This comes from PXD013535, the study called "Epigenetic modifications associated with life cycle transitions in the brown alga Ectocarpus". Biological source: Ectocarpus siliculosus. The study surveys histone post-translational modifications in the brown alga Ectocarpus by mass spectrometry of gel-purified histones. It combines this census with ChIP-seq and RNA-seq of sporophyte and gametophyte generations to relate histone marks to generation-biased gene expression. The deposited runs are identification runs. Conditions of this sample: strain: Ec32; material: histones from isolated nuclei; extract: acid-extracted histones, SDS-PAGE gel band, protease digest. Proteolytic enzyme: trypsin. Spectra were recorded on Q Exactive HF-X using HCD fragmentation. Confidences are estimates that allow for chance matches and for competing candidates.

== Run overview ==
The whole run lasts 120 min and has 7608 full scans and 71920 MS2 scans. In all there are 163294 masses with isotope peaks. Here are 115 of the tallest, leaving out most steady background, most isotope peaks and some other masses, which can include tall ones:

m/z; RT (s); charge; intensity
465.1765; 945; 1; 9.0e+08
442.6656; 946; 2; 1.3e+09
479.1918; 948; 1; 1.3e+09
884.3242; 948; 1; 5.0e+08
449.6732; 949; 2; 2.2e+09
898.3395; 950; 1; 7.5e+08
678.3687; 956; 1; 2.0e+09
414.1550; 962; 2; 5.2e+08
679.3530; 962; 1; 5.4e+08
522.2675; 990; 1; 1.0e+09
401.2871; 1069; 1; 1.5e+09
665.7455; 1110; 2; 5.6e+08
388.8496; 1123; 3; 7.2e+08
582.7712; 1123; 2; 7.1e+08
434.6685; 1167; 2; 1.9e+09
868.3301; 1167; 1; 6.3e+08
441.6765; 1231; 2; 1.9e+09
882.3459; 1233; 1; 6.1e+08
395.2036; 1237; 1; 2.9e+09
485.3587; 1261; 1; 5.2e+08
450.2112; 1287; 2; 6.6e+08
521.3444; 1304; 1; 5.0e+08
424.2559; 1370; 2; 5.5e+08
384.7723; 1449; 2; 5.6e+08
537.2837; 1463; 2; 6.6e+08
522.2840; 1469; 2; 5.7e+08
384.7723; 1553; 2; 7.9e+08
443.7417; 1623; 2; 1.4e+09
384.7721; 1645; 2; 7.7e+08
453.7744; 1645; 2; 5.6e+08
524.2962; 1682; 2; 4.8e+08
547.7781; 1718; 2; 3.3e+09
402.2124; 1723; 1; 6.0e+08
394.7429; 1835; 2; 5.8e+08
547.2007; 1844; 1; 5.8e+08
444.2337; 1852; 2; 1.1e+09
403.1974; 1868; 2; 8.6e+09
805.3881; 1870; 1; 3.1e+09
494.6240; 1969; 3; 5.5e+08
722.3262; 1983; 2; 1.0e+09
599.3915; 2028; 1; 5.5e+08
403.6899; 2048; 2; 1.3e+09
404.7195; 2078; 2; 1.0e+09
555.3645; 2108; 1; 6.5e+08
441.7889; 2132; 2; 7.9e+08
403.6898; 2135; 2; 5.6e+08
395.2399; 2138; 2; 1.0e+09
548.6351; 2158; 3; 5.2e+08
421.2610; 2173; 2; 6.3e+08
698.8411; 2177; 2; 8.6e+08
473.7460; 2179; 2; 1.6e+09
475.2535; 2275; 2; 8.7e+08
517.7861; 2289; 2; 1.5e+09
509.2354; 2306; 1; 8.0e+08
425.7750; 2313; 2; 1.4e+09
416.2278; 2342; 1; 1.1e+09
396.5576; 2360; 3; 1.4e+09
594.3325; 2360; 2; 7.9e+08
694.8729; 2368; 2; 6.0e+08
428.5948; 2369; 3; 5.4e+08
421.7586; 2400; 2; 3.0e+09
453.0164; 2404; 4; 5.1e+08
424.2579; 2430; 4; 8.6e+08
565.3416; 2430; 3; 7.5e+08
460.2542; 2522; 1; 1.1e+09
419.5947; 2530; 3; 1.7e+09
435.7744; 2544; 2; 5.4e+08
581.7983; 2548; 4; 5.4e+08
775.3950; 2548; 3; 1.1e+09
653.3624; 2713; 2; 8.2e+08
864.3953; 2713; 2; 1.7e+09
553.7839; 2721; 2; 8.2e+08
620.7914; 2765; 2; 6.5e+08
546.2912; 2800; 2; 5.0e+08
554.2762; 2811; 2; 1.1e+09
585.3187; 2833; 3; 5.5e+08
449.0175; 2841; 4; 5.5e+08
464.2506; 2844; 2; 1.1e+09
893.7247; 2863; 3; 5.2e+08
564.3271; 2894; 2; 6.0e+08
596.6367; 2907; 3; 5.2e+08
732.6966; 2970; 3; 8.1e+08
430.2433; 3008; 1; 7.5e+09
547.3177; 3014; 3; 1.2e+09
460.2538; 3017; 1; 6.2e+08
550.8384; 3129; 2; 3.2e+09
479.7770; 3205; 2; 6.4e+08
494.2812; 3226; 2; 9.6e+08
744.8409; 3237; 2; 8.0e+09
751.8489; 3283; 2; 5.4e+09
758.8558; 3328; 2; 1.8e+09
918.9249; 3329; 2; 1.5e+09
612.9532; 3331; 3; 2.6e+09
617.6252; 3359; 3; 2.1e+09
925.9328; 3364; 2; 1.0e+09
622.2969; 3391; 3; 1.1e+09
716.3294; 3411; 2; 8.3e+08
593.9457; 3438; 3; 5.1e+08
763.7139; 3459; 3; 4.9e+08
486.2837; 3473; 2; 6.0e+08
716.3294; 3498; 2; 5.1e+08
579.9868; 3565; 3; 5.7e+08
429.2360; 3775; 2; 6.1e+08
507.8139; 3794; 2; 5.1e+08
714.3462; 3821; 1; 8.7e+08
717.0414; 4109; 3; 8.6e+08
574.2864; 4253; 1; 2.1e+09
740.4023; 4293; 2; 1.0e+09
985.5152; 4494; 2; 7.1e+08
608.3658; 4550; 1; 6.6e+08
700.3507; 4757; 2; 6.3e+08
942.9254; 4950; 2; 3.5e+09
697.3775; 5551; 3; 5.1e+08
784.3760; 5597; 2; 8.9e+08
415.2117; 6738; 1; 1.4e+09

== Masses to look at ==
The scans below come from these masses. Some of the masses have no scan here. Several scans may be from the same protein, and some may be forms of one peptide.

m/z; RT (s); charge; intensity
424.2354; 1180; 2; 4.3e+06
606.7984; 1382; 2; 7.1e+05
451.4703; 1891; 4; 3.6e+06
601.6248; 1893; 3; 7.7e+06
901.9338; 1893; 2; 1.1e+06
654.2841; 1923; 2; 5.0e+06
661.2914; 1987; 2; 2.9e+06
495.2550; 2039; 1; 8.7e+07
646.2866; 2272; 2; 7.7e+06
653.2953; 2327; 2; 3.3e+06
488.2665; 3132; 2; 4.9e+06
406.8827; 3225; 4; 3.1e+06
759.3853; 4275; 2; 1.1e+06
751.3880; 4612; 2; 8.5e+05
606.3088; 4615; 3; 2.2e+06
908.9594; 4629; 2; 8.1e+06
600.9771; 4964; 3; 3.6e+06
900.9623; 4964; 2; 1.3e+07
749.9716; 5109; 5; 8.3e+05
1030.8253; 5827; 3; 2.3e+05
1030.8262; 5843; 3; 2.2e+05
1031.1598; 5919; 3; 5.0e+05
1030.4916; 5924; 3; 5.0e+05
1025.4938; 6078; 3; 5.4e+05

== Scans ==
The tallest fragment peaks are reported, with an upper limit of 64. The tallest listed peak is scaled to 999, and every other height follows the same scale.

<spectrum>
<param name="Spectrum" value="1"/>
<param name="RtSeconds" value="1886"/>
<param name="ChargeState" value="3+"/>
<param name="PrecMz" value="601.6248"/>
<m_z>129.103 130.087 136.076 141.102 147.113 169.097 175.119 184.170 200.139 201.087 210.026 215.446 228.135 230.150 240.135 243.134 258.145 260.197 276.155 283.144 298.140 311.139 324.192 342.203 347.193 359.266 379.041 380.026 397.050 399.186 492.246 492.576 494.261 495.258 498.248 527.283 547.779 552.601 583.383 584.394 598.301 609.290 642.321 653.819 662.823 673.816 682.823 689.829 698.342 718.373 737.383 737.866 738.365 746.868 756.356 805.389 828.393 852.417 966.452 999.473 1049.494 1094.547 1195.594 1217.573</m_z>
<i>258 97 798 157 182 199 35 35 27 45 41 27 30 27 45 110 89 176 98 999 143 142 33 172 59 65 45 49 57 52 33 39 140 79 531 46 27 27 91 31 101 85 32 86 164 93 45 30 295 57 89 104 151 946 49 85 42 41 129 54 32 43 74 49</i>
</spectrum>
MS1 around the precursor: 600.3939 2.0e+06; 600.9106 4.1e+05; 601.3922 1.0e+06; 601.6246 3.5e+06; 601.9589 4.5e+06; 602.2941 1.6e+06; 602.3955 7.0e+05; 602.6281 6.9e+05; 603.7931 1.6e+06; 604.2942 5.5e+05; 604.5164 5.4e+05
Peak identities:
147.113 y1
276.155 y2
347.193 y3
494.261 y4
609.290 y5
737.383 y6
852.417 y7
966.452 y8
1094.547 y9
547.779 y9 2+
1195.594 y10
598.301 y10 2+
662.823 y11 2+
698.342 y12 2+
746.868 y13 2+
498.248 y13 3+
828.393 y14 2+
552.601 y14 3+
311.139 b2
129.103 y1-H2O
130.087 y1-NH3
258.145 y2-H2O
653.819 y11-H2O 2+
689.829 y12-NH3 2+
737.866 y13-H2O 2+
283.144 a2
141.102 int PA-CO
169.097 int PA
201.087 int AE
230.150 int TK
298.140 int PAE
399.186 int PAET
527.283 int PAETK
136.076 Y immonium
738.365 y13-H2O 2+ 13C
Proposed sequence: FYPAETKNDKDFAEK
Certainty: firm, 99%
Source protein: Phosphoglycerate kinase (Esi_0151_0005, D8LFP9)

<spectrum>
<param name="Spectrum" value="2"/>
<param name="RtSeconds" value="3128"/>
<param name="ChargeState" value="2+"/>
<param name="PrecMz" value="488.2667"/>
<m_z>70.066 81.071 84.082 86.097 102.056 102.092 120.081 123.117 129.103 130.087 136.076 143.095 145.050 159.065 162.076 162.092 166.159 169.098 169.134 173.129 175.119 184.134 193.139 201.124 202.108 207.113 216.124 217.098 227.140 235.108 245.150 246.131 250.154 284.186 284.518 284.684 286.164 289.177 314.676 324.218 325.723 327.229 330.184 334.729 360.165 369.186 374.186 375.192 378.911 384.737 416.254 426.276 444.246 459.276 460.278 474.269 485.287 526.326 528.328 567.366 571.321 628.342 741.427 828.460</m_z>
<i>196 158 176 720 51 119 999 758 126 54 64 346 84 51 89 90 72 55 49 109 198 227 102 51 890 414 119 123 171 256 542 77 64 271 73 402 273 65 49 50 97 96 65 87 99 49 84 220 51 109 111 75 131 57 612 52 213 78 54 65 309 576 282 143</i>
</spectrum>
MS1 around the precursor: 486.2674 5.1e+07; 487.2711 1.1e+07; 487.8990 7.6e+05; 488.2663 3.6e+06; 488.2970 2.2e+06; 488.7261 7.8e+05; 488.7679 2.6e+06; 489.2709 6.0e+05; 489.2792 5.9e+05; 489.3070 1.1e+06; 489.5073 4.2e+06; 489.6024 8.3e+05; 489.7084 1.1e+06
Peak identities:
175.119 y1
474.269 y4
571.321 y5
286.164 y5 2+
628.342 y6
314.676 y6 2+
741.427 y7
828.460 y8
235.108 b2
217.098 b2-H2O
330.184 b3-H2O
207.113 a2
70.066 P immonium
86.097 L/I immonium
102.056 E immonium
120.081 F immonium
Proposed sequence: FSLGPVAER
Certainty: firm, 99%
Source protein: Phosphoglycerate kinase (Esi_0151_0005, D8LFP9)

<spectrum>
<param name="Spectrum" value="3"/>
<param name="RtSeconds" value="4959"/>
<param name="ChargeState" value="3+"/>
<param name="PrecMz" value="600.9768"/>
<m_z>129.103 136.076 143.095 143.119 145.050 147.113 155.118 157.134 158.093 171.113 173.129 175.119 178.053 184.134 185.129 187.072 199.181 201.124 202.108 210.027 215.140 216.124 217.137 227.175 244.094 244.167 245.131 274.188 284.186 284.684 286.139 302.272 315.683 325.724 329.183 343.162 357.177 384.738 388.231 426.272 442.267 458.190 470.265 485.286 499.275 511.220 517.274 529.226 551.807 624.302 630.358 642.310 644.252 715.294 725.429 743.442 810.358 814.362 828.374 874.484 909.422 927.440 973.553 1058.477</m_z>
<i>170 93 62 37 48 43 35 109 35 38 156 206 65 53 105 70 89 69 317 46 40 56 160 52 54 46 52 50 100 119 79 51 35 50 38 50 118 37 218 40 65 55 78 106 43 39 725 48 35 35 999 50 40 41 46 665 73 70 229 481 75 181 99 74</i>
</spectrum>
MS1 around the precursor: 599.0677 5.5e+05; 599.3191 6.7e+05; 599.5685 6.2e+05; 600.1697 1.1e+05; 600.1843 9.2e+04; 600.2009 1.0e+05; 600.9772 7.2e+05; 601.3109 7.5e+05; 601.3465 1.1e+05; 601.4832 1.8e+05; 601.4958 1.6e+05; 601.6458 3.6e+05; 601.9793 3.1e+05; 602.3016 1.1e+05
Peak identities:
175.119 y1
274.188 y2
388.231 y3
517.274 y4
630.358 y5
315.683 y5 2+
743.442 y6
874.484 y7
973.553 y8
185.129 b2
357.177 b4
470.265 b5
642.310 b7
828.374 b9
927.440 b10
1058.477 b11
158.093 y1-NH3
725.429 y6-H2O
624.302 b7-H2O
810.358 b9-H2O
157.134 a2
329.183 a4
442.267 a5
143.119 int GL-CO
171.113 int GL
187.072 int AD
199.181 int LL-CO
217.137 int ML-CO
227.175 int LL
244.094 int EN
245.131 int ML
286.139 int DGL
343.162 int ENV
Proposed sequence: IADGLGDGEVMLLENVR
Certainty: firm, 99%
Source protein: Phosphoglycerate kinase (Esi_0151_0005, D8LFP9)

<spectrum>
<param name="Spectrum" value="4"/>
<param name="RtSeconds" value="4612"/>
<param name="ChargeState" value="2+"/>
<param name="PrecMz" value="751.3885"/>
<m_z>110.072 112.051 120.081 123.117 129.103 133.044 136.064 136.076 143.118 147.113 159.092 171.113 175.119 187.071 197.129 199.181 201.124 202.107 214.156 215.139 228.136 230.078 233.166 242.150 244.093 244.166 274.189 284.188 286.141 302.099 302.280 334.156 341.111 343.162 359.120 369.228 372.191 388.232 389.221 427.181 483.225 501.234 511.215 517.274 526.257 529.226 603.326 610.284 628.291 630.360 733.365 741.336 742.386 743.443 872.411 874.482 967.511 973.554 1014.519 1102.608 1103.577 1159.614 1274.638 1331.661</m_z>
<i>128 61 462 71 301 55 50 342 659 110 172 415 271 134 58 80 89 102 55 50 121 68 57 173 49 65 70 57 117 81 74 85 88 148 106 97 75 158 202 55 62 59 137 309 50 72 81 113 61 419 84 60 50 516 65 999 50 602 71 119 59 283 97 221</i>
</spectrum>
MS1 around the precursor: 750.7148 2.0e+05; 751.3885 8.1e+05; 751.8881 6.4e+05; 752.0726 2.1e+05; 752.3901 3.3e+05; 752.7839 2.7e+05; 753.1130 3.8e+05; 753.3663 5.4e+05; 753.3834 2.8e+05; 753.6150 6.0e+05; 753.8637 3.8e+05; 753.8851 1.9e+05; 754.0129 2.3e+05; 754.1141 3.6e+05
Against scan 3, this peptide measures about 299.15 Da lighter. The peaks in common include scan 3's y1, y2, y3, y4, y5, y6, y7 and y8. Moved by the same mass: scan 3's b5 to 171.113 (b2 here), b7 to 343.162 (b4 here), b9 to 529.226 (b6 here), b10 to 628.291 (b7 here).
Peak identities:
175.119 y1
274.189 y2
388.232 y3
517.274 y4
630.360 y5
743.443 y6
874.482 y7
973.554 y8
1102.608 y9
1159.614 y10
1274.638 y11
1331.661 y12
171.113 b2
228.136 b3
343.162 b4
529.226 b6
628.291 b7
872.411 b9
511.215 b6-H2O
610.284 b7-H2O
741.336 b8-H2O
143.118 a2
501.234 a6
742.386 parent-H2O 2+
187.071 int GE
230.078 int GDG
244.093 int EN
286.141 int LGD
302.099 int DGE
359.120 int GDGE
Proposed sequence: GLGDGEVMLLENVR
Certainty: firm, 99%
Source protein: Phosphoglycerate kinase (Esi_0151_0005, D8LFP9)

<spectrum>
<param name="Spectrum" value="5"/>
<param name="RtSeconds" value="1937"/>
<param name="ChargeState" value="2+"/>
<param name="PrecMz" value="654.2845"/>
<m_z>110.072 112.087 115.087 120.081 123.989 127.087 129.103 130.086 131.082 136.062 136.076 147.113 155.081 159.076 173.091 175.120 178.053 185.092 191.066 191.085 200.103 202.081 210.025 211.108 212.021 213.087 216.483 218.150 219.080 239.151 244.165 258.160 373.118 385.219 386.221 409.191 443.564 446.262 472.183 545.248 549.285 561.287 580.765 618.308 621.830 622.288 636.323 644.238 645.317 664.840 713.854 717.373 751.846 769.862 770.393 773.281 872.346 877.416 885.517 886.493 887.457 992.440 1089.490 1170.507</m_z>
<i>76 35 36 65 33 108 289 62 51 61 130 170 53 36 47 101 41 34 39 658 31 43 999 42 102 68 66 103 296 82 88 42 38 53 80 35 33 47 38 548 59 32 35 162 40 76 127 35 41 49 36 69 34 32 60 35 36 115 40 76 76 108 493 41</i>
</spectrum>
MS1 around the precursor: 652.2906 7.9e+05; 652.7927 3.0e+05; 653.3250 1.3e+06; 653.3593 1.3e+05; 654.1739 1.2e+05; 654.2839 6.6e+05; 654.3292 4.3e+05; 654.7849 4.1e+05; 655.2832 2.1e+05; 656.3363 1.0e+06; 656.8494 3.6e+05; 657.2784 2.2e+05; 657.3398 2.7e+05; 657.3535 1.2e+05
Peak identities:
147.113 y1
218.150 y2
446.262 y4
561.287 y5
618.308 y6
717.373 y7
877.416 y8
992.440 y9
1089.490 y10
545.248 y10 2+
580.765 y11 2+
219.080 b2
129.103 y1-H2O
130.086 y1-NH3
155.081 b2-CH4SO
191.085 a2
622.288 parent-CH4SO 2+
185.092 int PD-CO
213.087 int PD
373.118 int PDC(+57.02)
472.183 int PDC(+57.02)V
644.238 int PDC(+57.02)VGD
Proposed sequence: M(+15.99)APDC(+57.02)VGDEVAK
Certainty: firm, 99%
Source protein: Phosphoglycerate kinase (Esi_0151_0005, D8LFP9)

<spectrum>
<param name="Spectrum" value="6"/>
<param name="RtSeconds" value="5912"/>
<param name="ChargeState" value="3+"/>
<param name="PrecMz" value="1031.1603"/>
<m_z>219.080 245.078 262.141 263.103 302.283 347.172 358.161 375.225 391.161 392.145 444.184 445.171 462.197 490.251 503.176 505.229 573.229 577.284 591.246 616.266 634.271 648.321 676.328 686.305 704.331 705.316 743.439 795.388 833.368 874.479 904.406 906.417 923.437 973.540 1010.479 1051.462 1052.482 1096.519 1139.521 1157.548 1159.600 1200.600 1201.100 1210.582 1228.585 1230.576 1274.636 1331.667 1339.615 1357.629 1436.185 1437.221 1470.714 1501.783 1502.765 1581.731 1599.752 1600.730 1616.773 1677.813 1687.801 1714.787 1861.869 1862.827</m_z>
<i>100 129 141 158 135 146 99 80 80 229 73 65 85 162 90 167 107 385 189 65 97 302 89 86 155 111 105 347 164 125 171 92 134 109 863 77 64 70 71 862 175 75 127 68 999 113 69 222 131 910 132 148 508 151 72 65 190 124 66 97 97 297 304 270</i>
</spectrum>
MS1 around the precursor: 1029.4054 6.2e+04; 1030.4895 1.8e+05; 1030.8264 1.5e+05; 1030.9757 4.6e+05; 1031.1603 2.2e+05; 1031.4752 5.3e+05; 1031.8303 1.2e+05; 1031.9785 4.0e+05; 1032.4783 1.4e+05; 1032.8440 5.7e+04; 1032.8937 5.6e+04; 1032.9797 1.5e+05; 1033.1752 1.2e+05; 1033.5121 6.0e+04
Peak identities:
743.439 y6
874.479 y7
973.540 y8
1159.600 y10
1274.636 y11
1331.667 y12
1501.783 y14
1616.773 y15
1687.801 y16
1200.600 y23 2+
1436.185 y27 2+
219.080 b2
1230.576 b24 2+
1599.752 y15-NH3
1201.100 y23 2+ 13C
Proposed sequence: M(+15.99)APDC(+57.02)VGDEVAKIADGLGDGEVMLLENVR picked at isotope +2
Certainty: good, 90%
Source protein: Phosphoglycerate kinase (Esi_0151_0005, D8LFP9)

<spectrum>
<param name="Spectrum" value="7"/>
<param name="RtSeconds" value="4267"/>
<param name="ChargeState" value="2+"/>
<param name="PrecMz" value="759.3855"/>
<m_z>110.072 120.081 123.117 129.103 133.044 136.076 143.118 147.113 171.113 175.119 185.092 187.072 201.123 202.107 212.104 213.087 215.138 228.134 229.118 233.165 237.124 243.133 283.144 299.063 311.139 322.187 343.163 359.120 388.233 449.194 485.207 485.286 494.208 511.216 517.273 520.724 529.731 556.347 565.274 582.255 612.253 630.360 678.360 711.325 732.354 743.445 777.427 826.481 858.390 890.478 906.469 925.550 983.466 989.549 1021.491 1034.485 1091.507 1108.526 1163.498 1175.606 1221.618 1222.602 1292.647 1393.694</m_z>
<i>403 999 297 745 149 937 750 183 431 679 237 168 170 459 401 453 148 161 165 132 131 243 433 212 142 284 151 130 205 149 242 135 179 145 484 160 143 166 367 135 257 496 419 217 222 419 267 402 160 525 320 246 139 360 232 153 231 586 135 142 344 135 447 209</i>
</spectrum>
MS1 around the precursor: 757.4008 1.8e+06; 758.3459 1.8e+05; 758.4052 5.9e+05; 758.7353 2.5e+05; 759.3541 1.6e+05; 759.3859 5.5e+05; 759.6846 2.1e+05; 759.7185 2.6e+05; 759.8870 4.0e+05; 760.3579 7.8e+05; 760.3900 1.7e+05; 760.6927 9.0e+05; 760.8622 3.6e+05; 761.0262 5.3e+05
Relative to scan 4, this peptide measures about 15.99 Da heavier. Recurring here: that scan's b2, b3, b4, y1, y3, y4, y5 and y6. Moved by the same mass: that scan's y7 to 890.478, y8 to 989.549, y10 to 1175.606.
Peak identities:
175.119 y1
388.233 y3
517.273 y4
630.360 y5
743.445 y6
890.478 y7
989.549 y8
1175.606 y10
171.113 b2
228.134 b3
343.163 b4
826.481 y7-CH4SO
925.550 y8-CH4SO
511.216 b6-H2O
143.118 a2
359.120 int GDGE
Proposed sequence: GLGDGEVM(+15.99)LLENVR
Certainty: firm, 99%
Source protein: Phosphoglycerate kinase (Esi_0151_0005, D8LFP9)

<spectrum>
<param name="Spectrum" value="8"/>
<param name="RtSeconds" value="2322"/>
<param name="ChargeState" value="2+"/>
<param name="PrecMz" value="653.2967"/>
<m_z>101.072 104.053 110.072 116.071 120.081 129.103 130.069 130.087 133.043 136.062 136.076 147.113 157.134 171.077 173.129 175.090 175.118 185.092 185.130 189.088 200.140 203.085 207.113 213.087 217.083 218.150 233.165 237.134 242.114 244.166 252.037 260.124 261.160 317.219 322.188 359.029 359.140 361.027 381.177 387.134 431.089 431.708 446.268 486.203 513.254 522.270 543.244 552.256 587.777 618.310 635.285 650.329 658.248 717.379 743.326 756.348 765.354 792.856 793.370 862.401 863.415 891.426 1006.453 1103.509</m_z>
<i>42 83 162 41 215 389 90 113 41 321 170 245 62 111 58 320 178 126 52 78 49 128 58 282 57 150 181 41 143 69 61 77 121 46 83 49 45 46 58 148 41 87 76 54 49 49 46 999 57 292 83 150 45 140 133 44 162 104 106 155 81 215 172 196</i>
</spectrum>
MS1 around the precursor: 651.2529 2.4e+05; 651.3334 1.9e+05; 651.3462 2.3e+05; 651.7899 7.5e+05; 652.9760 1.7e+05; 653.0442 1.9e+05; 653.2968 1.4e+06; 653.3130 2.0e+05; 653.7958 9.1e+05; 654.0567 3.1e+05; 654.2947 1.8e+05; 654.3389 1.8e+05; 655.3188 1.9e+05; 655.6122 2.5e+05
Compared with scan 5, the neutral mass is about 1.98 Da lighter. The peaks in common include that scan's y1, y2, y6 and y7.
Peak identities:
147.113 y1
218.150 y2
317.219 y3
618.310 y6
717.379 y7
891.426 y8
1006.453 y9
1103.509 y10
552.256 y10 2+
587.777 y11 2+
203.085 b2
129.103 y1-H2O
130.087 y1-NH3
200.140 y2-H2O
175.090 a2
387.134 int PDC(+71.04)
486.203 int PDC(+71.04)V
658.248 int PDC(+71.04)VGD
104.053 M immonium
Proposed sequence: MAPDC(+71.04)VGDEVAK
Certainty: fair, 75%
Not ruled out: something else (speculative, 25%)
Source protein: Phosphoglycerate kinase (Esi_0151_0005, D8LFP9), if the peptide is right

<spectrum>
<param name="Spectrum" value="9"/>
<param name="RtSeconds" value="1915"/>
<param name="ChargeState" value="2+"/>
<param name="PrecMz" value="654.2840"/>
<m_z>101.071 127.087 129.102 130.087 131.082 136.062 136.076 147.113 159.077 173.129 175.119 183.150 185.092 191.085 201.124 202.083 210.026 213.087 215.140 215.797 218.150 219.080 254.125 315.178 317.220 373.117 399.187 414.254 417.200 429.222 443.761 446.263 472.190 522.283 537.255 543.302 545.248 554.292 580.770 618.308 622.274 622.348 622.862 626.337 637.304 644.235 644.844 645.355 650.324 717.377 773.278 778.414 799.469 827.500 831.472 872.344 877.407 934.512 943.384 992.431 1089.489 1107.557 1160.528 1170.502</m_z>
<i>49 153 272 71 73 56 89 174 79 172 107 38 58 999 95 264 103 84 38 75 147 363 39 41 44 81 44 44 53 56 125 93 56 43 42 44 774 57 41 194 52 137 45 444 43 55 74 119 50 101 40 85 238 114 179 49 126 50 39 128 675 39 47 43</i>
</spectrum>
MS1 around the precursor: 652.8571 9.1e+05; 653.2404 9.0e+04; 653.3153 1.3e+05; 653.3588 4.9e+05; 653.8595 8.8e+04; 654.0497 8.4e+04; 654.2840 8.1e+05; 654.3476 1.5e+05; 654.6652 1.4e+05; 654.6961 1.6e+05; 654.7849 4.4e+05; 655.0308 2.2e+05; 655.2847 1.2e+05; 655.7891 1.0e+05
Same precursor as scan 5 and at about the same time. Recurring here: that scan's y4, y6, y7, y8, y9, y10, y10 2+ and y11 2+.
Peak identities:
147.113 y1
218.150 y2
317.220 y3
446.263 y4
618.308 y6
717.377 y7
877.407 y8
992.431 y9
1089.489 y10
545.248 y10 2+
1160.528 y11
580.770 y11 2+
219.080 b2
129.102 y1-H2O
130.087 y1-NH3
201.124 y2-NH3
191.085 a2
185.092 int PD-CO
213.087 int PD
373.117 int PDC(+57.02)
472.190 int PDC(+57.02)V
644.235 int PDC(+57.02)VGD
Proposed sequence: M(+15.99)APDC(+57.02)VGDEVAK
Certainty: firm, 99%
Source protein: Phosphoglycerate kinase (Esi_0151_0005, D8LFP9)

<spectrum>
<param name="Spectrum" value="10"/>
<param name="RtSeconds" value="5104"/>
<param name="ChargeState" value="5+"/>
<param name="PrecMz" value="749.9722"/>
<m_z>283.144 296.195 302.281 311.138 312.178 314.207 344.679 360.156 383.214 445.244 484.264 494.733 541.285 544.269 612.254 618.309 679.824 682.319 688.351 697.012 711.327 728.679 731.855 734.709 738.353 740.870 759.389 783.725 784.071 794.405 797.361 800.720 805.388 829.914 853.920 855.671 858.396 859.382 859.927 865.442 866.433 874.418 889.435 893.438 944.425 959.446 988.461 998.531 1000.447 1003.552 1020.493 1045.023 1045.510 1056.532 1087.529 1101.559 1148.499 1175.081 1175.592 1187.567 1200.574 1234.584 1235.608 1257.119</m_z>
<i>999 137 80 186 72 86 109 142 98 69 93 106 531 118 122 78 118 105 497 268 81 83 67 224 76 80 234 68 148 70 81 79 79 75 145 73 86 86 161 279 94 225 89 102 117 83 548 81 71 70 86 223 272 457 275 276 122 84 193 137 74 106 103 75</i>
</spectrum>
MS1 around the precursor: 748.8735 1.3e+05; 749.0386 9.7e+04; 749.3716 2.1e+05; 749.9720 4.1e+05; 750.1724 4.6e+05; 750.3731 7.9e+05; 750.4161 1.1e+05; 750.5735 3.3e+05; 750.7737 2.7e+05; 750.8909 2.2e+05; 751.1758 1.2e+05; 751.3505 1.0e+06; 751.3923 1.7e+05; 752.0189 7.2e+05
Peak identities:
312.178 y2
383.214 y3
484.264 y4
541.285 y5
688.351 y6
344.679 y6 2+
759.389 y7
874.418 y8
988.461 y9
494.733 y9 2+
1087.529 y10
544.269 y10 2+
1234.584 y11
731.855 y13 2+
805.388 y14 2+
853.920 y15 2+
889.435 y16 2+
311.138 b2
1020.493 b18 2+
1101.559 y20-NH3 2+
283.144 a2
360.156 int PFD
Proposed sequence: FYPAETKNDKDFAEKLAAPFDLFVNDAFGTAHR
Certainty: good, 90%
Source protein: Phosphoglycerate kinase (Esi_0151_0005, D8LFP9)

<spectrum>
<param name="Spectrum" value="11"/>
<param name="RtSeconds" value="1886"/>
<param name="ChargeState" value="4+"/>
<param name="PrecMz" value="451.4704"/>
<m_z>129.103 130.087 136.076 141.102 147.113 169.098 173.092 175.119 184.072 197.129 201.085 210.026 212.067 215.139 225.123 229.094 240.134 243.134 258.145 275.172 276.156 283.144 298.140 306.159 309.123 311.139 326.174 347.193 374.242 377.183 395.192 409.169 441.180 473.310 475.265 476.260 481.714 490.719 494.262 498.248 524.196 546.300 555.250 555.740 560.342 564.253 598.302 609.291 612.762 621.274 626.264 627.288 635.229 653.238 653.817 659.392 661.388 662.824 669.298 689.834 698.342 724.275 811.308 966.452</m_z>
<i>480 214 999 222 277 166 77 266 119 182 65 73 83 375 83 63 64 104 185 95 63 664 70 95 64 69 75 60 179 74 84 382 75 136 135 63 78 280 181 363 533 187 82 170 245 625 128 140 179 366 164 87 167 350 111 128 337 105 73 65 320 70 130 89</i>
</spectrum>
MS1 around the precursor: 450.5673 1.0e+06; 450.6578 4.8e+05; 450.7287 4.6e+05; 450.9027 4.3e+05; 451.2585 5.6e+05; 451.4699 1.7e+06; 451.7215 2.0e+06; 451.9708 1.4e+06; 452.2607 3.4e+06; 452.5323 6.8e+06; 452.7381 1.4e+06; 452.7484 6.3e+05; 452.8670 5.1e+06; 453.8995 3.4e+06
The same neutral mass as scan 1, at another charge and at about the same time. The peaks in common include that scan's y3, y4, y5, y8, y10 2+, y11 2+, y12 2+ and y13 3+.
Peak identities:
147.113 y1
276.156 y2
347.193 y3
494.262 y4
609.291 y5
966.452 y8
598.302 y10 2+
662.824 y11 2+
698.342 y12 2+
498.248 y13 3+
311.139 b2
129.103 y1-H2O
130.087 y1-NH3
258.145 y2-H2O
653.817 y11-H2O 2+
689.834 y12-NH3 2+
283.144 a2
298.140 int PAE
136.076 Y immonium
Proposed sequence: FYPAETKNDKDFAEK
Certainty: firm, 99%
Source protein: Phosphoglycerate kinase (Esi_0151_0005, D8LFP9)

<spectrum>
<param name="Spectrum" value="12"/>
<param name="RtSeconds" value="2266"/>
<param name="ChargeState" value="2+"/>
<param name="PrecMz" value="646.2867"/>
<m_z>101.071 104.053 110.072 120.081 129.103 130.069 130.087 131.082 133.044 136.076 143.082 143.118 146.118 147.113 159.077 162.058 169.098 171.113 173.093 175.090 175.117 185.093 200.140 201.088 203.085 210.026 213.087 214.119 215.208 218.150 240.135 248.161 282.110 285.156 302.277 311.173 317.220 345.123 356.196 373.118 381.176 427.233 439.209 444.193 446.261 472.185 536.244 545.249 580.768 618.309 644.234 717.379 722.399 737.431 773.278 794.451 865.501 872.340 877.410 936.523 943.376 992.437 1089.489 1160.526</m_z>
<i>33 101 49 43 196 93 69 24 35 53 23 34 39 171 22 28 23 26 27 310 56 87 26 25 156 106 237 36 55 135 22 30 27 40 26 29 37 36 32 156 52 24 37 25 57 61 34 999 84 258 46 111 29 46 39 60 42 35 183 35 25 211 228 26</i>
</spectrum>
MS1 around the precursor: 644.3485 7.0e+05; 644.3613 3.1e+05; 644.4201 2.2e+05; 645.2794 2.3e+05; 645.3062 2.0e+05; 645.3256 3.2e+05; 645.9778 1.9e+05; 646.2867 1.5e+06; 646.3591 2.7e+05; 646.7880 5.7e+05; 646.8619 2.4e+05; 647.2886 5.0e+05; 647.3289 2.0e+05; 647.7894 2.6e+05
Relative to scan 9, the neutral mass is about 15.99 Da lighter. Shared peaks include that scan's y6, y7, y8, y9, y10, y10 2+, y11 and y11 2+. Moved by the same mass: scan 9's b2 to 203.085.
Peak identities:
147.113 y1
218.150 y2
317.220 y3
446.261 y4
618.309 y6
717.379 y7
877.410 y8
439.209 y8 2+
992.437 y9
1089.489 y10
545.249 y10 2+
1160.526 y11
580.768 y11 2+
203.085 b2
129.103 y1-H2O
130.087 y1-NH3
200.140 y2-H2O
536.244 y10-H2O 2+
175.090 a2
143.118 int VA-CO
169.098 int AP
171.113 int VA
185.093 int PD-CO
213.087 int PD
373.118 int PDC(+57.02)
472.185 int PDC(+57.02)V
644.234 int PDC(+57.02)VGD
104.053 M immonium
133.044 C(cam) immonium
Proposed sequence: MAPDC(+57.02)VGDEVAK
Certainty: firm, 99%
Source protein: Phosphoglycerate kinase (Esi_0151_0005, D8LFP9)

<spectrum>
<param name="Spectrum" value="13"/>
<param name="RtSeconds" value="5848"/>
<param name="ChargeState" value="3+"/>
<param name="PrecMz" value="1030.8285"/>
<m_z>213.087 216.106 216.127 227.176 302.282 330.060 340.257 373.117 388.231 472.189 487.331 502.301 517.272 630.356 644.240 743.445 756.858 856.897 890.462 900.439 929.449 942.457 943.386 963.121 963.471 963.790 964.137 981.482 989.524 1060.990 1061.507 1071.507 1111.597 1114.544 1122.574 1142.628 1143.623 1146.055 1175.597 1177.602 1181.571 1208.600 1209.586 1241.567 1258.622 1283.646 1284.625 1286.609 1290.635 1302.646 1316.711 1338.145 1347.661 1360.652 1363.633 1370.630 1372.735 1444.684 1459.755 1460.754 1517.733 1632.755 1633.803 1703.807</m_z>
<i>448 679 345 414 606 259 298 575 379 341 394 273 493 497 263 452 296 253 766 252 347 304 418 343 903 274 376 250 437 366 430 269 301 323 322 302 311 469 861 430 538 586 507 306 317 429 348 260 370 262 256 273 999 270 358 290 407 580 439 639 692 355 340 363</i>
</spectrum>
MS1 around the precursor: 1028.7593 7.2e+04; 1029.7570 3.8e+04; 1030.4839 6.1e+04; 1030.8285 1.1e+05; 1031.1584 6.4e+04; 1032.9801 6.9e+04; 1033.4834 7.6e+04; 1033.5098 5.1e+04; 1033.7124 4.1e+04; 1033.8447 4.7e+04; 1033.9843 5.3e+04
Peak identities:
388.231 y3
517.272 y4
630.356 y5
743.445 y6
890.462 y7
1175.597 y10
1290.635 y11
1347.661 y12
1460.754 y13
1517.733 y14
1703.807 y16
1122.574 y21 2+
1208.600 y23 2+
1338.145 y25 2+
900.439 y17-NH3 2+
373.117 int PDC(+57.02)
Proposed sequence: MAPDC(+57.02)VGDEVAKIADGLGDGEVM(+15.99)LLENVR picked at isotope +1
Certainty: firm, 99%
Source protein: Phosphoglycerate kinase (Esi_0151_0005, D8LFP9)

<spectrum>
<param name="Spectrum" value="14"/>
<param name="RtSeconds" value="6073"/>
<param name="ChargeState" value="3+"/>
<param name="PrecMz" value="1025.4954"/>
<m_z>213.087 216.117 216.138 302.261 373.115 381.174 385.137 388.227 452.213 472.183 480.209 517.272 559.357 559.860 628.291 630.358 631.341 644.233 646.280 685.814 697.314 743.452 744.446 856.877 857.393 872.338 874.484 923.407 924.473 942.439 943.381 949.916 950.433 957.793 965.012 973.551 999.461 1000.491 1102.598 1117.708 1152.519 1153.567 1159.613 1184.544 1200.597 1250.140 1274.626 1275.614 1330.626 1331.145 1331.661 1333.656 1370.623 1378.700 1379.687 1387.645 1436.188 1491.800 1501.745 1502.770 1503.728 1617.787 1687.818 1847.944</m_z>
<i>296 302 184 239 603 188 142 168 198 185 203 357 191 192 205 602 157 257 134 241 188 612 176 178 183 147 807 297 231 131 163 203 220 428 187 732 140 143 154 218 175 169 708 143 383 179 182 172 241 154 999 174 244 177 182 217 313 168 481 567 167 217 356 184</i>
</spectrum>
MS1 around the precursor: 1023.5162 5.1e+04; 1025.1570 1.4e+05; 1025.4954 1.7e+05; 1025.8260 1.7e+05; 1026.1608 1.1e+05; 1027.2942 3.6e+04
Peak identities:
388.227 y3
517.272 y4
630.358 y5
743.452 y6
874.484 y7
973.551 y8
1102.598 y9
1159.613 y10
1274.626 y11
1331.661 y12
1501.745 y14
1687.818 y16
965.012 y18 2+
1200.597 y23 2+
1250.140 y24 2+
1387.645 y26 2+
1436.188 y27 2+
957.793 y27 3+
213.087 int PD
373.115 int PDC(+57.02)
472.183 int PDC(+57.02)V
644.233 int PDC(+57.02)VGD
Proposed sequence: MAPDC(+57.02)VGDEVAKIADGLGDGEVMLLENVR picked at isotope +1
Certainty: firm, 99%
Source protein: Phosphoglycerate kinase (Esi_0151_0005, D8LFP9)

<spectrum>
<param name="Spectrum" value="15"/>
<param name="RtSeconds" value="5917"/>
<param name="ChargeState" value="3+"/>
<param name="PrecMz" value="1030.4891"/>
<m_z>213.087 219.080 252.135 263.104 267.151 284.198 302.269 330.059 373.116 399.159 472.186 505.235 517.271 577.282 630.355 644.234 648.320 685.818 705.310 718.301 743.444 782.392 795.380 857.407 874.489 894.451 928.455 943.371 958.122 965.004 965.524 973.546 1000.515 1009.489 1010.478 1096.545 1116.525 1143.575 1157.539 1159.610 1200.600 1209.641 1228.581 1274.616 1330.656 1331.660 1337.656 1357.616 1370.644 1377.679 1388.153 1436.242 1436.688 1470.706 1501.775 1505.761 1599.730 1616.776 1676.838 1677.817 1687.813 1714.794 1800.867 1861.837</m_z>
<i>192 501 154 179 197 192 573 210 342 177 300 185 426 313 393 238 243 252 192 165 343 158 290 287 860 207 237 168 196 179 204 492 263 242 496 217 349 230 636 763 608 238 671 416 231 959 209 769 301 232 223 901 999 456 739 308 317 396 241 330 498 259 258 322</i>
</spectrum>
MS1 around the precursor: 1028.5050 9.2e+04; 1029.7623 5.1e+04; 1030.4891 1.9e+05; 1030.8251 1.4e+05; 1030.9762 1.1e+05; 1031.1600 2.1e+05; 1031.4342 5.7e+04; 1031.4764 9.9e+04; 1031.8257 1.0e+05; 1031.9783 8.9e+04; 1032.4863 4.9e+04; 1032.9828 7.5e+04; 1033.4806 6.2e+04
Compared with scan 7, this peptide measures about 1571.69 Da heavier. Shared peaks include that scan's y4, y5 and y6.
Peak identities:
517.271 y4
630.355 y5
743.444 y6
874.489 y7
973.546 y8
1159.610 y10
1274.616 y11
1331.660 y12
1501.775 y14
1616.776 y15
1687.813 y16
965.004 y18 2+
1000.515 y19 2+
1200.600 y23 2+
219.080 b2
252.135 b3-CH4SO
373.116 int PDC(+57.02)
472.186 int PDC(+57.02)V
644.234 int PDC(+57.02)VGD
Proposed sequence: M(+15.99)APDC(+57.02)VGDEVAKIADGLGDGEVMLLENVR
Certainty: firm, 99%
Source protein: Phosphoglycerate kinase (Esi_0151_0005, D8LFP9)

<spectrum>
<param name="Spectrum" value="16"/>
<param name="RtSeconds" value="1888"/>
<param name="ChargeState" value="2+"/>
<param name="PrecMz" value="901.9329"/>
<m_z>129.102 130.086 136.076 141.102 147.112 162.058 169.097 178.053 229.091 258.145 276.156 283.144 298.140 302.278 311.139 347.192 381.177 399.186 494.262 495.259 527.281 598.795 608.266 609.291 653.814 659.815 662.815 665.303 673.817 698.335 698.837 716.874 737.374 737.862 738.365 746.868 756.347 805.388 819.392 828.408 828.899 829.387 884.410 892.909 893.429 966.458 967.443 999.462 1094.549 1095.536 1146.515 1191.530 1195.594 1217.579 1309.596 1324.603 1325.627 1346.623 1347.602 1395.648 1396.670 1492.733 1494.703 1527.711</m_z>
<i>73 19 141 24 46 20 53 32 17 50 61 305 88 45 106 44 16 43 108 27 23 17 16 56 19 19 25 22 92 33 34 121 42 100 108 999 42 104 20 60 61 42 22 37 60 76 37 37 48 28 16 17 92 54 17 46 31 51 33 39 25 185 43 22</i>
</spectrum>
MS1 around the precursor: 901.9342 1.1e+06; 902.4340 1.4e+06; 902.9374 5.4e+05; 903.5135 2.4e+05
The same neutral mass as scan 11, at another charge and at about the same time. Recurring here: scan 11's y1, y2, y3, y4, y5, y8, y11 2+ and y12 2+.
Peak identities:
147.112 y1
276.156 y2
347.192 y3
494.262 y4
609.291 y5
737.374 y6
966.458 y8
1094.549 y9
1195.594 y10
662.815 y11 2+
1395.648 y12
698.335 y12 2+
1492.733 y13
746.868 y13 2+
828.408 y14 2+
311.139 b2
608.266 b5
1309.596 b11
1527.711 b13
129.102 y1-H2O
130.086 y1-NH3
258.145 y2-H2O
653.814 y11-H2O 2+
737.862 y13-H2O 2+
738.365 y13-NH3 2+
819.392 b7-H2O
283.144 a2
893.429 parent-NH3 2+
141.102 int PA-CO
169.097 int PA
298.140 int PAE
399.186 int PAET
527.281 int PAETK
136.076 Y immonium
698.837 y12 2+ 13C
Proposed sequence: FYPAETKNDKDFAEK
Certainty: firm, 99%
Source protein: Phosphoglycerate kinase (Esi_0151_0005, D8LFP9)

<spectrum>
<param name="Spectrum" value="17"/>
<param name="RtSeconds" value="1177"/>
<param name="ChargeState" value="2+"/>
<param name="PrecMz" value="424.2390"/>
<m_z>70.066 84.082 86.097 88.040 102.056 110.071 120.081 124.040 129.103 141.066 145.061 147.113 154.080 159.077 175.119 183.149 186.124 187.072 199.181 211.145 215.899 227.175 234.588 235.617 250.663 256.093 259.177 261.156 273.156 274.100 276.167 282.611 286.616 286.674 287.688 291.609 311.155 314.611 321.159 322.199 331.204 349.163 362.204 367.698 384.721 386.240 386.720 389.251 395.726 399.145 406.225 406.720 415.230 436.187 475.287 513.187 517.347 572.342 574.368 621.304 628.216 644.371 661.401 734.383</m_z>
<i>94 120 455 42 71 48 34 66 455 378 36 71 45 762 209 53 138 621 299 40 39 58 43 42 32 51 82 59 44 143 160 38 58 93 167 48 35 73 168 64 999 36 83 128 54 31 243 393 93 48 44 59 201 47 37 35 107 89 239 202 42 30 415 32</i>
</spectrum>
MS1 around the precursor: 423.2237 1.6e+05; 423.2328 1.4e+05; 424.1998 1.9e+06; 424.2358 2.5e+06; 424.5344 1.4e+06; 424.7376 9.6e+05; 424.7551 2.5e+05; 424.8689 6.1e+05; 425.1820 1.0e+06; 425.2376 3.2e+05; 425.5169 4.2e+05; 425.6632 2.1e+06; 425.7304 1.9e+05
Peak identities:
147.113 y1
321.159 y2
436.187 y3
621.304 y5
311.155 y5 2+
734.383 y6
367.698 y6 2+
227.175 b2
129.103 y1-H2O
199.181 a2
415.230 parent-H2O 2+
84.082 K-NH3 immonium
86.097 L/I immonium
88.040 D immonium
Proposed sequence: LLGKDC(+71.04)K
Certainty: tentative, 60%
Not ruled out: something else (tentative, 40%)
Source protein: Phosphoglycerate kinase (Esi_0151_0005, D8LFP9), if the peptide is right

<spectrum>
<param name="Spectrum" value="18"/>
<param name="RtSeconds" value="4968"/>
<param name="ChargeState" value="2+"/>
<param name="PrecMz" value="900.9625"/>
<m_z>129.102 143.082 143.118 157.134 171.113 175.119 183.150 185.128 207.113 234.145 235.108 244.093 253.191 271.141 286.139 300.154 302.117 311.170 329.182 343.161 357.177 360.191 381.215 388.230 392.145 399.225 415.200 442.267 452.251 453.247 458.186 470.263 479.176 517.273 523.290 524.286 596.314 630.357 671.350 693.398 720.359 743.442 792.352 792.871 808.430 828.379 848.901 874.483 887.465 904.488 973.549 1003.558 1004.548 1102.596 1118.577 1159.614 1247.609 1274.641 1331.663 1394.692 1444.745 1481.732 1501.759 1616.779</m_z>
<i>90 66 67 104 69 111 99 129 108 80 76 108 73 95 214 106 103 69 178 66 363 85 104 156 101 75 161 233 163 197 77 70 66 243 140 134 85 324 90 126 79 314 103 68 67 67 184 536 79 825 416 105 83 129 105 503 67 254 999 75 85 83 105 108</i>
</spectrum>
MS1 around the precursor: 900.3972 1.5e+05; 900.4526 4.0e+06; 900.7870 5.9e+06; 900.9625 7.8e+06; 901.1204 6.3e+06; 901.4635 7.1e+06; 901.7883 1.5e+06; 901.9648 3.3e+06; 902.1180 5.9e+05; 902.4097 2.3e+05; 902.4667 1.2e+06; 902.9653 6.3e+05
Same neutral mass as scan 3, in a different charge state and at about the same time. Shared peaks include that scan's b9, y1, y3, y4, y5, y6, y7 and y8.
Peak identities:
175.119 y1
388.230 y3
517.273 y4
630.357 y5
743.442 y6
874.483 y7
973.549 y8
1102.596 y9
1159.614 y10
1274.641 y11
1331.663 y12
1444.745 y13
1501.759 y14
185.128 b2
300.154 b3
357.177 b4
470.263 b5
828.379 b9
452.251 b5-H2O
157.134 a2
329.182 a4
442.267 a5
143.118 int GL-CO
171.113 int GL
244.093 int EN
286.139 int DGL
343.161 int ENV
Proposed sequence: IADGLGDGEVMLLENVR
Certainty: firm, 99%
Source protein: Phosphoglycerate kinase (Esi_0151_0005, D8LFP9)
Probably co-isolated: LPGM(+15.99)LSFKDNVSFEDVPNGLAAFSK (3+, m/z 900.45): y2 234.145, y3 381.215, b4 415.200, y5 523.290, y7 693.398, y9 904.488, y10 1003.558, y11 1118.577, y13 1394.692, y14 1481.732

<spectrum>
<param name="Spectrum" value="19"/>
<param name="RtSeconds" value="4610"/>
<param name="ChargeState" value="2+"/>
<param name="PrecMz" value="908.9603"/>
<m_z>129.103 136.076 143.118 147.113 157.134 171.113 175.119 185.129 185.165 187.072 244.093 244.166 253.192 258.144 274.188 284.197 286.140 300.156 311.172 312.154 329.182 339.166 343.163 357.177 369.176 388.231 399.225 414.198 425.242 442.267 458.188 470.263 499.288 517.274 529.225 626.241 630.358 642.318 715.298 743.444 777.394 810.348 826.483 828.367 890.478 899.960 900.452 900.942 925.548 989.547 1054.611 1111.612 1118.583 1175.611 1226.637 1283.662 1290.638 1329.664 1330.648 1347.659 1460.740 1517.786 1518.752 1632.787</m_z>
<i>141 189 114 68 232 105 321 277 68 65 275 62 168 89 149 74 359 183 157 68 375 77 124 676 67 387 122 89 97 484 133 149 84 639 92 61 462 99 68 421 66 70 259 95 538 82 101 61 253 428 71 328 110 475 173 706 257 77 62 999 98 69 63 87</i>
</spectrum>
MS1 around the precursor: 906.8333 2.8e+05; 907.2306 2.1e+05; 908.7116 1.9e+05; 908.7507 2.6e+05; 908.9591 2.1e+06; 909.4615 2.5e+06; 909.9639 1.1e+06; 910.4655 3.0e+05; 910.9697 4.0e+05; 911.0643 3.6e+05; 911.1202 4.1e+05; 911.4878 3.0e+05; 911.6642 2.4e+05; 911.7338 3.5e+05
Relative to scan 18, the neutral mass is about 16.00 Da heavier. Recurring here: that scan's b4, b5, b9, y1, y3, y4, y5 and y6. Shifted by that mass: scan 18's y7 to 890.478, y8 to 989.547, y9 to 1118.583, y10 to 1175.611, y11 to 1290.638.
Peak identities:
175.119 y1
274.188 y2
388.231 y3
517.274 y4
630.358 y5
743.444 y6
890.478 y7
989.547 y8
1118.583 y9
1175.611 y10
1290.638 y11
1347.659 y12
1460.740 y13
1632.787 y15
185.129 b2
300.156 b3
357.177 b4
470.263 b5
828.367 b9
826.483 y7-CH4SO
925.548 y8-CH4SO
1111.612 y10-CH4SO
1226.637 y11-CH4SO
1283.662 y12-CH4SO
339.166 b4-H2O
157.134 a2
329.182 a4
442.267 a5
899.960 parent-H2O 2+
900.452 parent-NH3 2+
143.118 int GL-CO
171.113 int GL
187.072 int AD
244.093 int EN
286.140 int DGL
343.163 int ENV
Proposed sequence: IADGLGDGEVM(+15.99)LLENVR
Certainty: firm, 99%
Source protein: Phosphoglycerate kinase (Esi_0151_0005, D8LFP9)

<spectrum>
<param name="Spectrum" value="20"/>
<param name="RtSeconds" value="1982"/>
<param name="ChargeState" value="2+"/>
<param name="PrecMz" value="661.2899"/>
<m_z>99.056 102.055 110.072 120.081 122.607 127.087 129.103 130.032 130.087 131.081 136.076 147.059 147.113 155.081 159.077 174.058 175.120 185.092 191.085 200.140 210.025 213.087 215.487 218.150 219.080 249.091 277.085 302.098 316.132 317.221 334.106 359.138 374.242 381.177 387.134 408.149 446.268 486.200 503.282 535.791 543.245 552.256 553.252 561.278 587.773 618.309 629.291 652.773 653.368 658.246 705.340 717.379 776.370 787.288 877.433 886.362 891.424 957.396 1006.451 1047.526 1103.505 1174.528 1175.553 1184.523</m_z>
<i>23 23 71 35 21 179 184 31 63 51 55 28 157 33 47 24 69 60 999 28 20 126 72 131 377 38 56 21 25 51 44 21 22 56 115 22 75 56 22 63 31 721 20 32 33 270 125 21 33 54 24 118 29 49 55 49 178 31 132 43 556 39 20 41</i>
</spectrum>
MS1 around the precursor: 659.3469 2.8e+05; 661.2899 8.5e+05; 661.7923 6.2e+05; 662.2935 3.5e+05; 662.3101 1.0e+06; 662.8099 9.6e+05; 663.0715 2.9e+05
Against scan 5, the neutral mass is about 14.01 Da heavier. Recurring here: scan 5's b2, y1, y2, y6 and y7. Shifted by that mass, divided by the ion's charge: scan 5's y8 to 891.424, y9 to 1006.451, y10 to 1103.505, y10 2+ to 552.256, y11 2+ to 587.773.
Peak identities:
147.113 y1
218.150 y2
317.221 y3
618.309 y6
717.379 y7
891.424 y8
1006.451 y9
1103.505 y10
552.256 y10 2+
587.773 y11 2+
219.080 b2
316.132 b3
129.103 y1-H2O
130.087 y1-NH3
200.140 y2-H2O
155.081 b2-CH4SO
191.085 a2
629.291 parent-CH4SO 2+
652.773 parent-NH3 2+
185.092 int PD-CO
213.087 int PD
302.098 int GDE
387.134 int PDC(+71.04)
486.200 int PDC(+71.04)V
658.246 int PDC(+71.04)VGD
102.055 E immonium
Proposed sequence: M(+15.99)APDC(+71.04)VGDEVAK
Certainty: good, 90%
Source protein: Phosphoglycerate kinase (Esi_0151_0005, D8LFP9)

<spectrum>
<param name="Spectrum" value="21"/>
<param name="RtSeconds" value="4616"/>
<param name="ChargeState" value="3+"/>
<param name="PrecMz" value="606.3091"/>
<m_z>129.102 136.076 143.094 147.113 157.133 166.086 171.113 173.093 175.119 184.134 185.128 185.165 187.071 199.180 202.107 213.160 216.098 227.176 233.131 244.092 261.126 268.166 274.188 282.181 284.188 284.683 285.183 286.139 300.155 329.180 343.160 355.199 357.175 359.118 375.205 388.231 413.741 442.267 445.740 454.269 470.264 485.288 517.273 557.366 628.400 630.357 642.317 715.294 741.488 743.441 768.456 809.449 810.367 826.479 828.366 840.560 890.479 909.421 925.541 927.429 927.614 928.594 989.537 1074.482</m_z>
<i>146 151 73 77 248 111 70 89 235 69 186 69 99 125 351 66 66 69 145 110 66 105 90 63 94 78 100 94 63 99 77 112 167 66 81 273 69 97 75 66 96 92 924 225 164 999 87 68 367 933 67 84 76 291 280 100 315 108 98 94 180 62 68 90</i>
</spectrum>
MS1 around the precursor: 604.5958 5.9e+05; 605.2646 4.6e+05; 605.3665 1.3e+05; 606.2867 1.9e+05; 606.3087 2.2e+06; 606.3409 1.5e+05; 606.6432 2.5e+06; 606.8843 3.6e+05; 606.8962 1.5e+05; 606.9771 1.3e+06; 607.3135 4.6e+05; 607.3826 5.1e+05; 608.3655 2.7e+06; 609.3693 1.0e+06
The same neutral mass as scan 19, at another charge and at about the same time. Recurring here: that scan's y1, y2, y3, y4, y5, y6, y7 and y8.
Peak identities:
175.119 y1
274.188 y2
388.231 y3
517.273 y4
630.357 y5
743.441 y6
890.479 y7
445.740 y7 2+
989.537 y8
185.128 b2
300.155 b3
357.175 b4
470.264 b5
642.317 b7
828.366 b9
927.429 b10
1074.482 b11
826.479 y7-CH4SO
413.741 y7-CH4SO 2+
925.541 y8-CH4SO
810.367 b9-H2O
909.421 b10-H2O
157.133 a2
329.180 a4
442.267 a5
171.113 int GL
187.071 int AD
199.180 int LL-CO
216.098 int EN-CO
227.176 int LL
233.131 int M(+15.99)L-CO
244.092 int EN
261.126 int M(+15.99)L
286.139 int DGL
343.160 int ENV
359.118 int GDGE
Proposed sequence: IADGLGDGEVM(+15.99)LLENVR
Certainty: firm, 99%
Source protein: Phosphoglycerate kinase (Esi_0151_0005, D8LFP9)
Probably co-isolated: ATLSVIAPLLSK (2+, m/z 606.88): y1 147.113, b2 173.093, y5 557.366, y6 628.400, y7 741.488, y8 840.560

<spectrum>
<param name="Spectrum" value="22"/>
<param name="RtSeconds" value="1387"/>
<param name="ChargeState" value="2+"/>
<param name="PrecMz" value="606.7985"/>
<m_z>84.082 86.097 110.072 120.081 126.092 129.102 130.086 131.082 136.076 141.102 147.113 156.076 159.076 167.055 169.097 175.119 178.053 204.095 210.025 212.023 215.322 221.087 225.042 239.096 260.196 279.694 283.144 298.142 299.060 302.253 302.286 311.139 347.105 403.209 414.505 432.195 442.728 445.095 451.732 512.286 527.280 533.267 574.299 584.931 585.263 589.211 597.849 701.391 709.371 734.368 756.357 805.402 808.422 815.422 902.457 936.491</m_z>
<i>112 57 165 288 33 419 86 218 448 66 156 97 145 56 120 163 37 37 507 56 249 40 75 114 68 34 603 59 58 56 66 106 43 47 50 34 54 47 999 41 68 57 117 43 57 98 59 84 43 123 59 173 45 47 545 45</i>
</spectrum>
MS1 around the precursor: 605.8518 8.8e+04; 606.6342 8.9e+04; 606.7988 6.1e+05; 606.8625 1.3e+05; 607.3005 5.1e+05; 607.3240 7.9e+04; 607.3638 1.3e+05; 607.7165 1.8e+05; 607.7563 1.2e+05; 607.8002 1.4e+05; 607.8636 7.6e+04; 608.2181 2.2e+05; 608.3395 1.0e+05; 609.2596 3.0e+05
Relative to scan 16, this peptide measures about 590.27 Da lighter. The peaks in common include scan 16's b2 and y1. Moved by the same mass, divided by the ion's charge: scan 16's y12 2+ to 403.209 (y7 2+ here), y13 to 902.457 (y8 here), y13 2+ to 451.732 (y8 2+ here), y14 2+ to 533.267 (y9 2+ here).
Peak identities:
147.113 y1
734.368 y6
805.402 y7
403.209 y7 2+
902.457 y8
451.732 y8 2+
533.267 y9 2+
311.139 b2
129.102 y1-H2O
130.086 y1-NH3
442.728 y8-H2O 2+
283.144 a2
141.102 int PA-CO
169.097 int PA
298.142 int PAE
527.280 int PAETK
84.082 K-NH3 immonium
120.081 F immonium
136.076 Y immonium
Proposed sequence: FYPAETKNDK
Certainty: fair, 80%
Not ruled out: something else (speculative, 20%)
Source protein: Phosphoglycerate kinase (Esi_0151_0005, D8LFP9), if the peptide is right

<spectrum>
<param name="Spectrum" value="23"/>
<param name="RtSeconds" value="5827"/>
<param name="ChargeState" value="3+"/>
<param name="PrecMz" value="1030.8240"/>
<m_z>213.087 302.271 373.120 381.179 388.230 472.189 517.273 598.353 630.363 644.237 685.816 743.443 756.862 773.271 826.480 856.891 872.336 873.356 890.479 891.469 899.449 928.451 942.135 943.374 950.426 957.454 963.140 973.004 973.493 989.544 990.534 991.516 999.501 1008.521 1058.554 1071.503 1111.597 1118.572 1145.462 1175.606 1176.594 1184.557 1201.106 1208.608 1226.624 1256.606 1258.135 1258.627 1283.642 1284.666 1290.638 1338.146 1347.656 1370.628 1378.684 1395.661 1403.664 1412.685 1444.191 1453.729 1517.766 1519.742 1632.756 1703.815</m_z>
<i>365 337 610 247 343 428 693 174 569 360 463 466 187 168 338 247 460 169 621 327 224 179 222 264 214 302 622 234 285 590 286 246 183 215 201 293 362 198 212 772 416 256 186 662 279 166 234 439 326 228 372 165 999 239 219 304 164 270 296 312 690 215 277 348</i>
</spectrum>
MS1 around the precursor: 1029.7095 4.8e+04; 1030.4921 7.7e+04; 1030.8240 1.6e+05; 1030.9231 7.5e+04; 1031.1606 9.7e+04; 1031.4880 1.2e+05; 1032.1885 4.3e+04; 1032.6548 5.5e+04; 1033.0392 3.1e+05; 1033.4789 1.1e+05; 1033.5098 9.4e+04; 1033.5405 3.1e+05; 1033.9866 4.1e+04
Peak identities:
388.230 y3
517.273 y4
630.363 y5
743.443 y6
890.479 y7
989.544 y8
1118.572 y9
1175.606 y10
1290.638 y11
1347.656 y12
1517.766 y14
1703.815 y16
973.004 y18 2+
1008.521 y19 2+
1208.608 y23 2+
1258.135 y24 2+
1338.146 y25 2+
1395.661 y26 2+
1444.191 y27 2+
1145.462 b11
826.480 y7-CH4SO
999.501 y19-H2O 2+
213.087 int PD
373.120 int PDC(+57.02)
644.237 int PDC(+57.02)VGD
1258.627 y24 2+ 13C
Proposed sequence: MAPDC(+57.02)VGDEVAKIADGLGDGEVM(+15.99)LLENVR picked at isotope +1
Certainty: firm, 99%
Source protein: Phosphoglycerate kinase (Esi_0151_0005, D8LFP9)

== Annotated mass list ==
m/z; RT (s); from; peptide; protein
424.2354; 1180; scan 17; LLGKDC(+71.04)K (uncertain); Phosphoglycerate kinase (D8LFP9), if the peptide is right
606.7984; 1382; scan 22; FYPAETKNDK (uncertain); Phosphoglycerate kinase (D8LFP9), if the peptide is right
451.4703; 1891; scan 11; FYPAETKNDKDFAEK; Phosphoglycerate kinase (D8LFP9)
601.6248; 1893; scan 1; FYPAETKNDKDFAEK; Phosphoglycerate kinase (D8LFP9)
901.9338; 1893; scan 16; FYPAETKNDKDFAEK; Phosphoglycerate kinase (D8LFP9)
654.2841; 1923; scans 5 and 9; M(+15.99)APDC(+57.02)VGDEVAK; Phosphoglycerate kinase (D8LFP9)
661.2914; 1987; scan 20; M(+15.99)APDC(+71.04)VGDEVAK; Phosphoglycerate kinase (D8LFP9)
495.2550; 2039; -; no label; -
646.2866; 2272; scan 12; MAPDC(+57.02)VGDEVAK; Phosphoglycerate kinase (D8LFP9)
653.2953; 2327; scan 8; MAPDC(+71.04)VGDEVAK (uncertain); Phosphoglycerate kinase (D8LFP9), if the peptide is right
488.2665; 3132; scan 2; FSLGPVAER; Phosphoglycerate kinase (D8LFP9)
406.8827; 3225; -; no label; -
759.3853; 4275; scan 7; GLGDGEVM(+15.99)LLENVR; Phosphoglycerate kinase (D8LFP9)
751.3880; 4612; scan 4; GLGDGEVMLLENVR; Phosphoglycerate kinase (D8LFP9)
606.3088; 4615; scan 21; IADGLGDGEVM(+15.99)LLENVR; Phosphoglycerate kinase (D8LFP9)
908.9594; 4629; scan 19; IADGLGDGEVM(+15.99)LLENVR; Phosphoglycerate kinase (D8LFP9)
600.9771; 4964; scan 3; IADGLGDGEVMLLENVR; Phosphoglycerate kinase (D8LFP9)
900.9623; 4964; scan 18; IADGLGDGEVMLLENVR; Phosphoglycerate kinase (D8LFP9)
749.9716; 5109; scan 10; FYPAETKNDKDFAEKLAAPFDLFVNDAFGTAHR; Phosphoglycerate kinase (D8LFP9)
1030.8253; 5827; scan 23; MAPDC(+57.02)VGDEVAKIADGLGDGEVM(+15.99)LLENVR picked at isotope +1; Phosphoglycerate kinase (D8LFP9)
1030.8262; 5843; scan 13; MAPDC(+57.02)VGDEVAKIADGLGDGEVM(+15.99)LLENVR picked at isotope +1; Phosphoglycerate kinase (D8LFP9)
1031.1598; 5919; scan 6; M(+15.99)APDC(+57.02)VGDEVAKIADGLGDGEVMLLENVR picked at isotope +2; Phosphoglycerate kinase (D8LFP9)
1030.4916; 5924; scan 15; M(+15.99)APDC(+57.02)VGDEVAKIADGLGDGEVMLLENVR; Phosphoglycerate kinase (D8LFP9)
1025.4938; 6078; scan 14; MAPDC(+57.02)VGDEVAKIADGLGDGEVMLLENVR picked at isotope +1; Phosphoglycerate kinase (D8LFP9)

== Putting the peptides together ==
- Scans 1, 2, 3, 4, 5, 6, 7, 9, 10, 11, 12, 13, 14, 15, 16, 18, 19, 20, 21 and 23: 7 peptides of Phosphoglycerate kinase (Esi_0151_0005, D8LFP9). These scans cover residues 118-126 and 137-198 of its 444 residues. Scans 8, 17 and 22 may belong here too.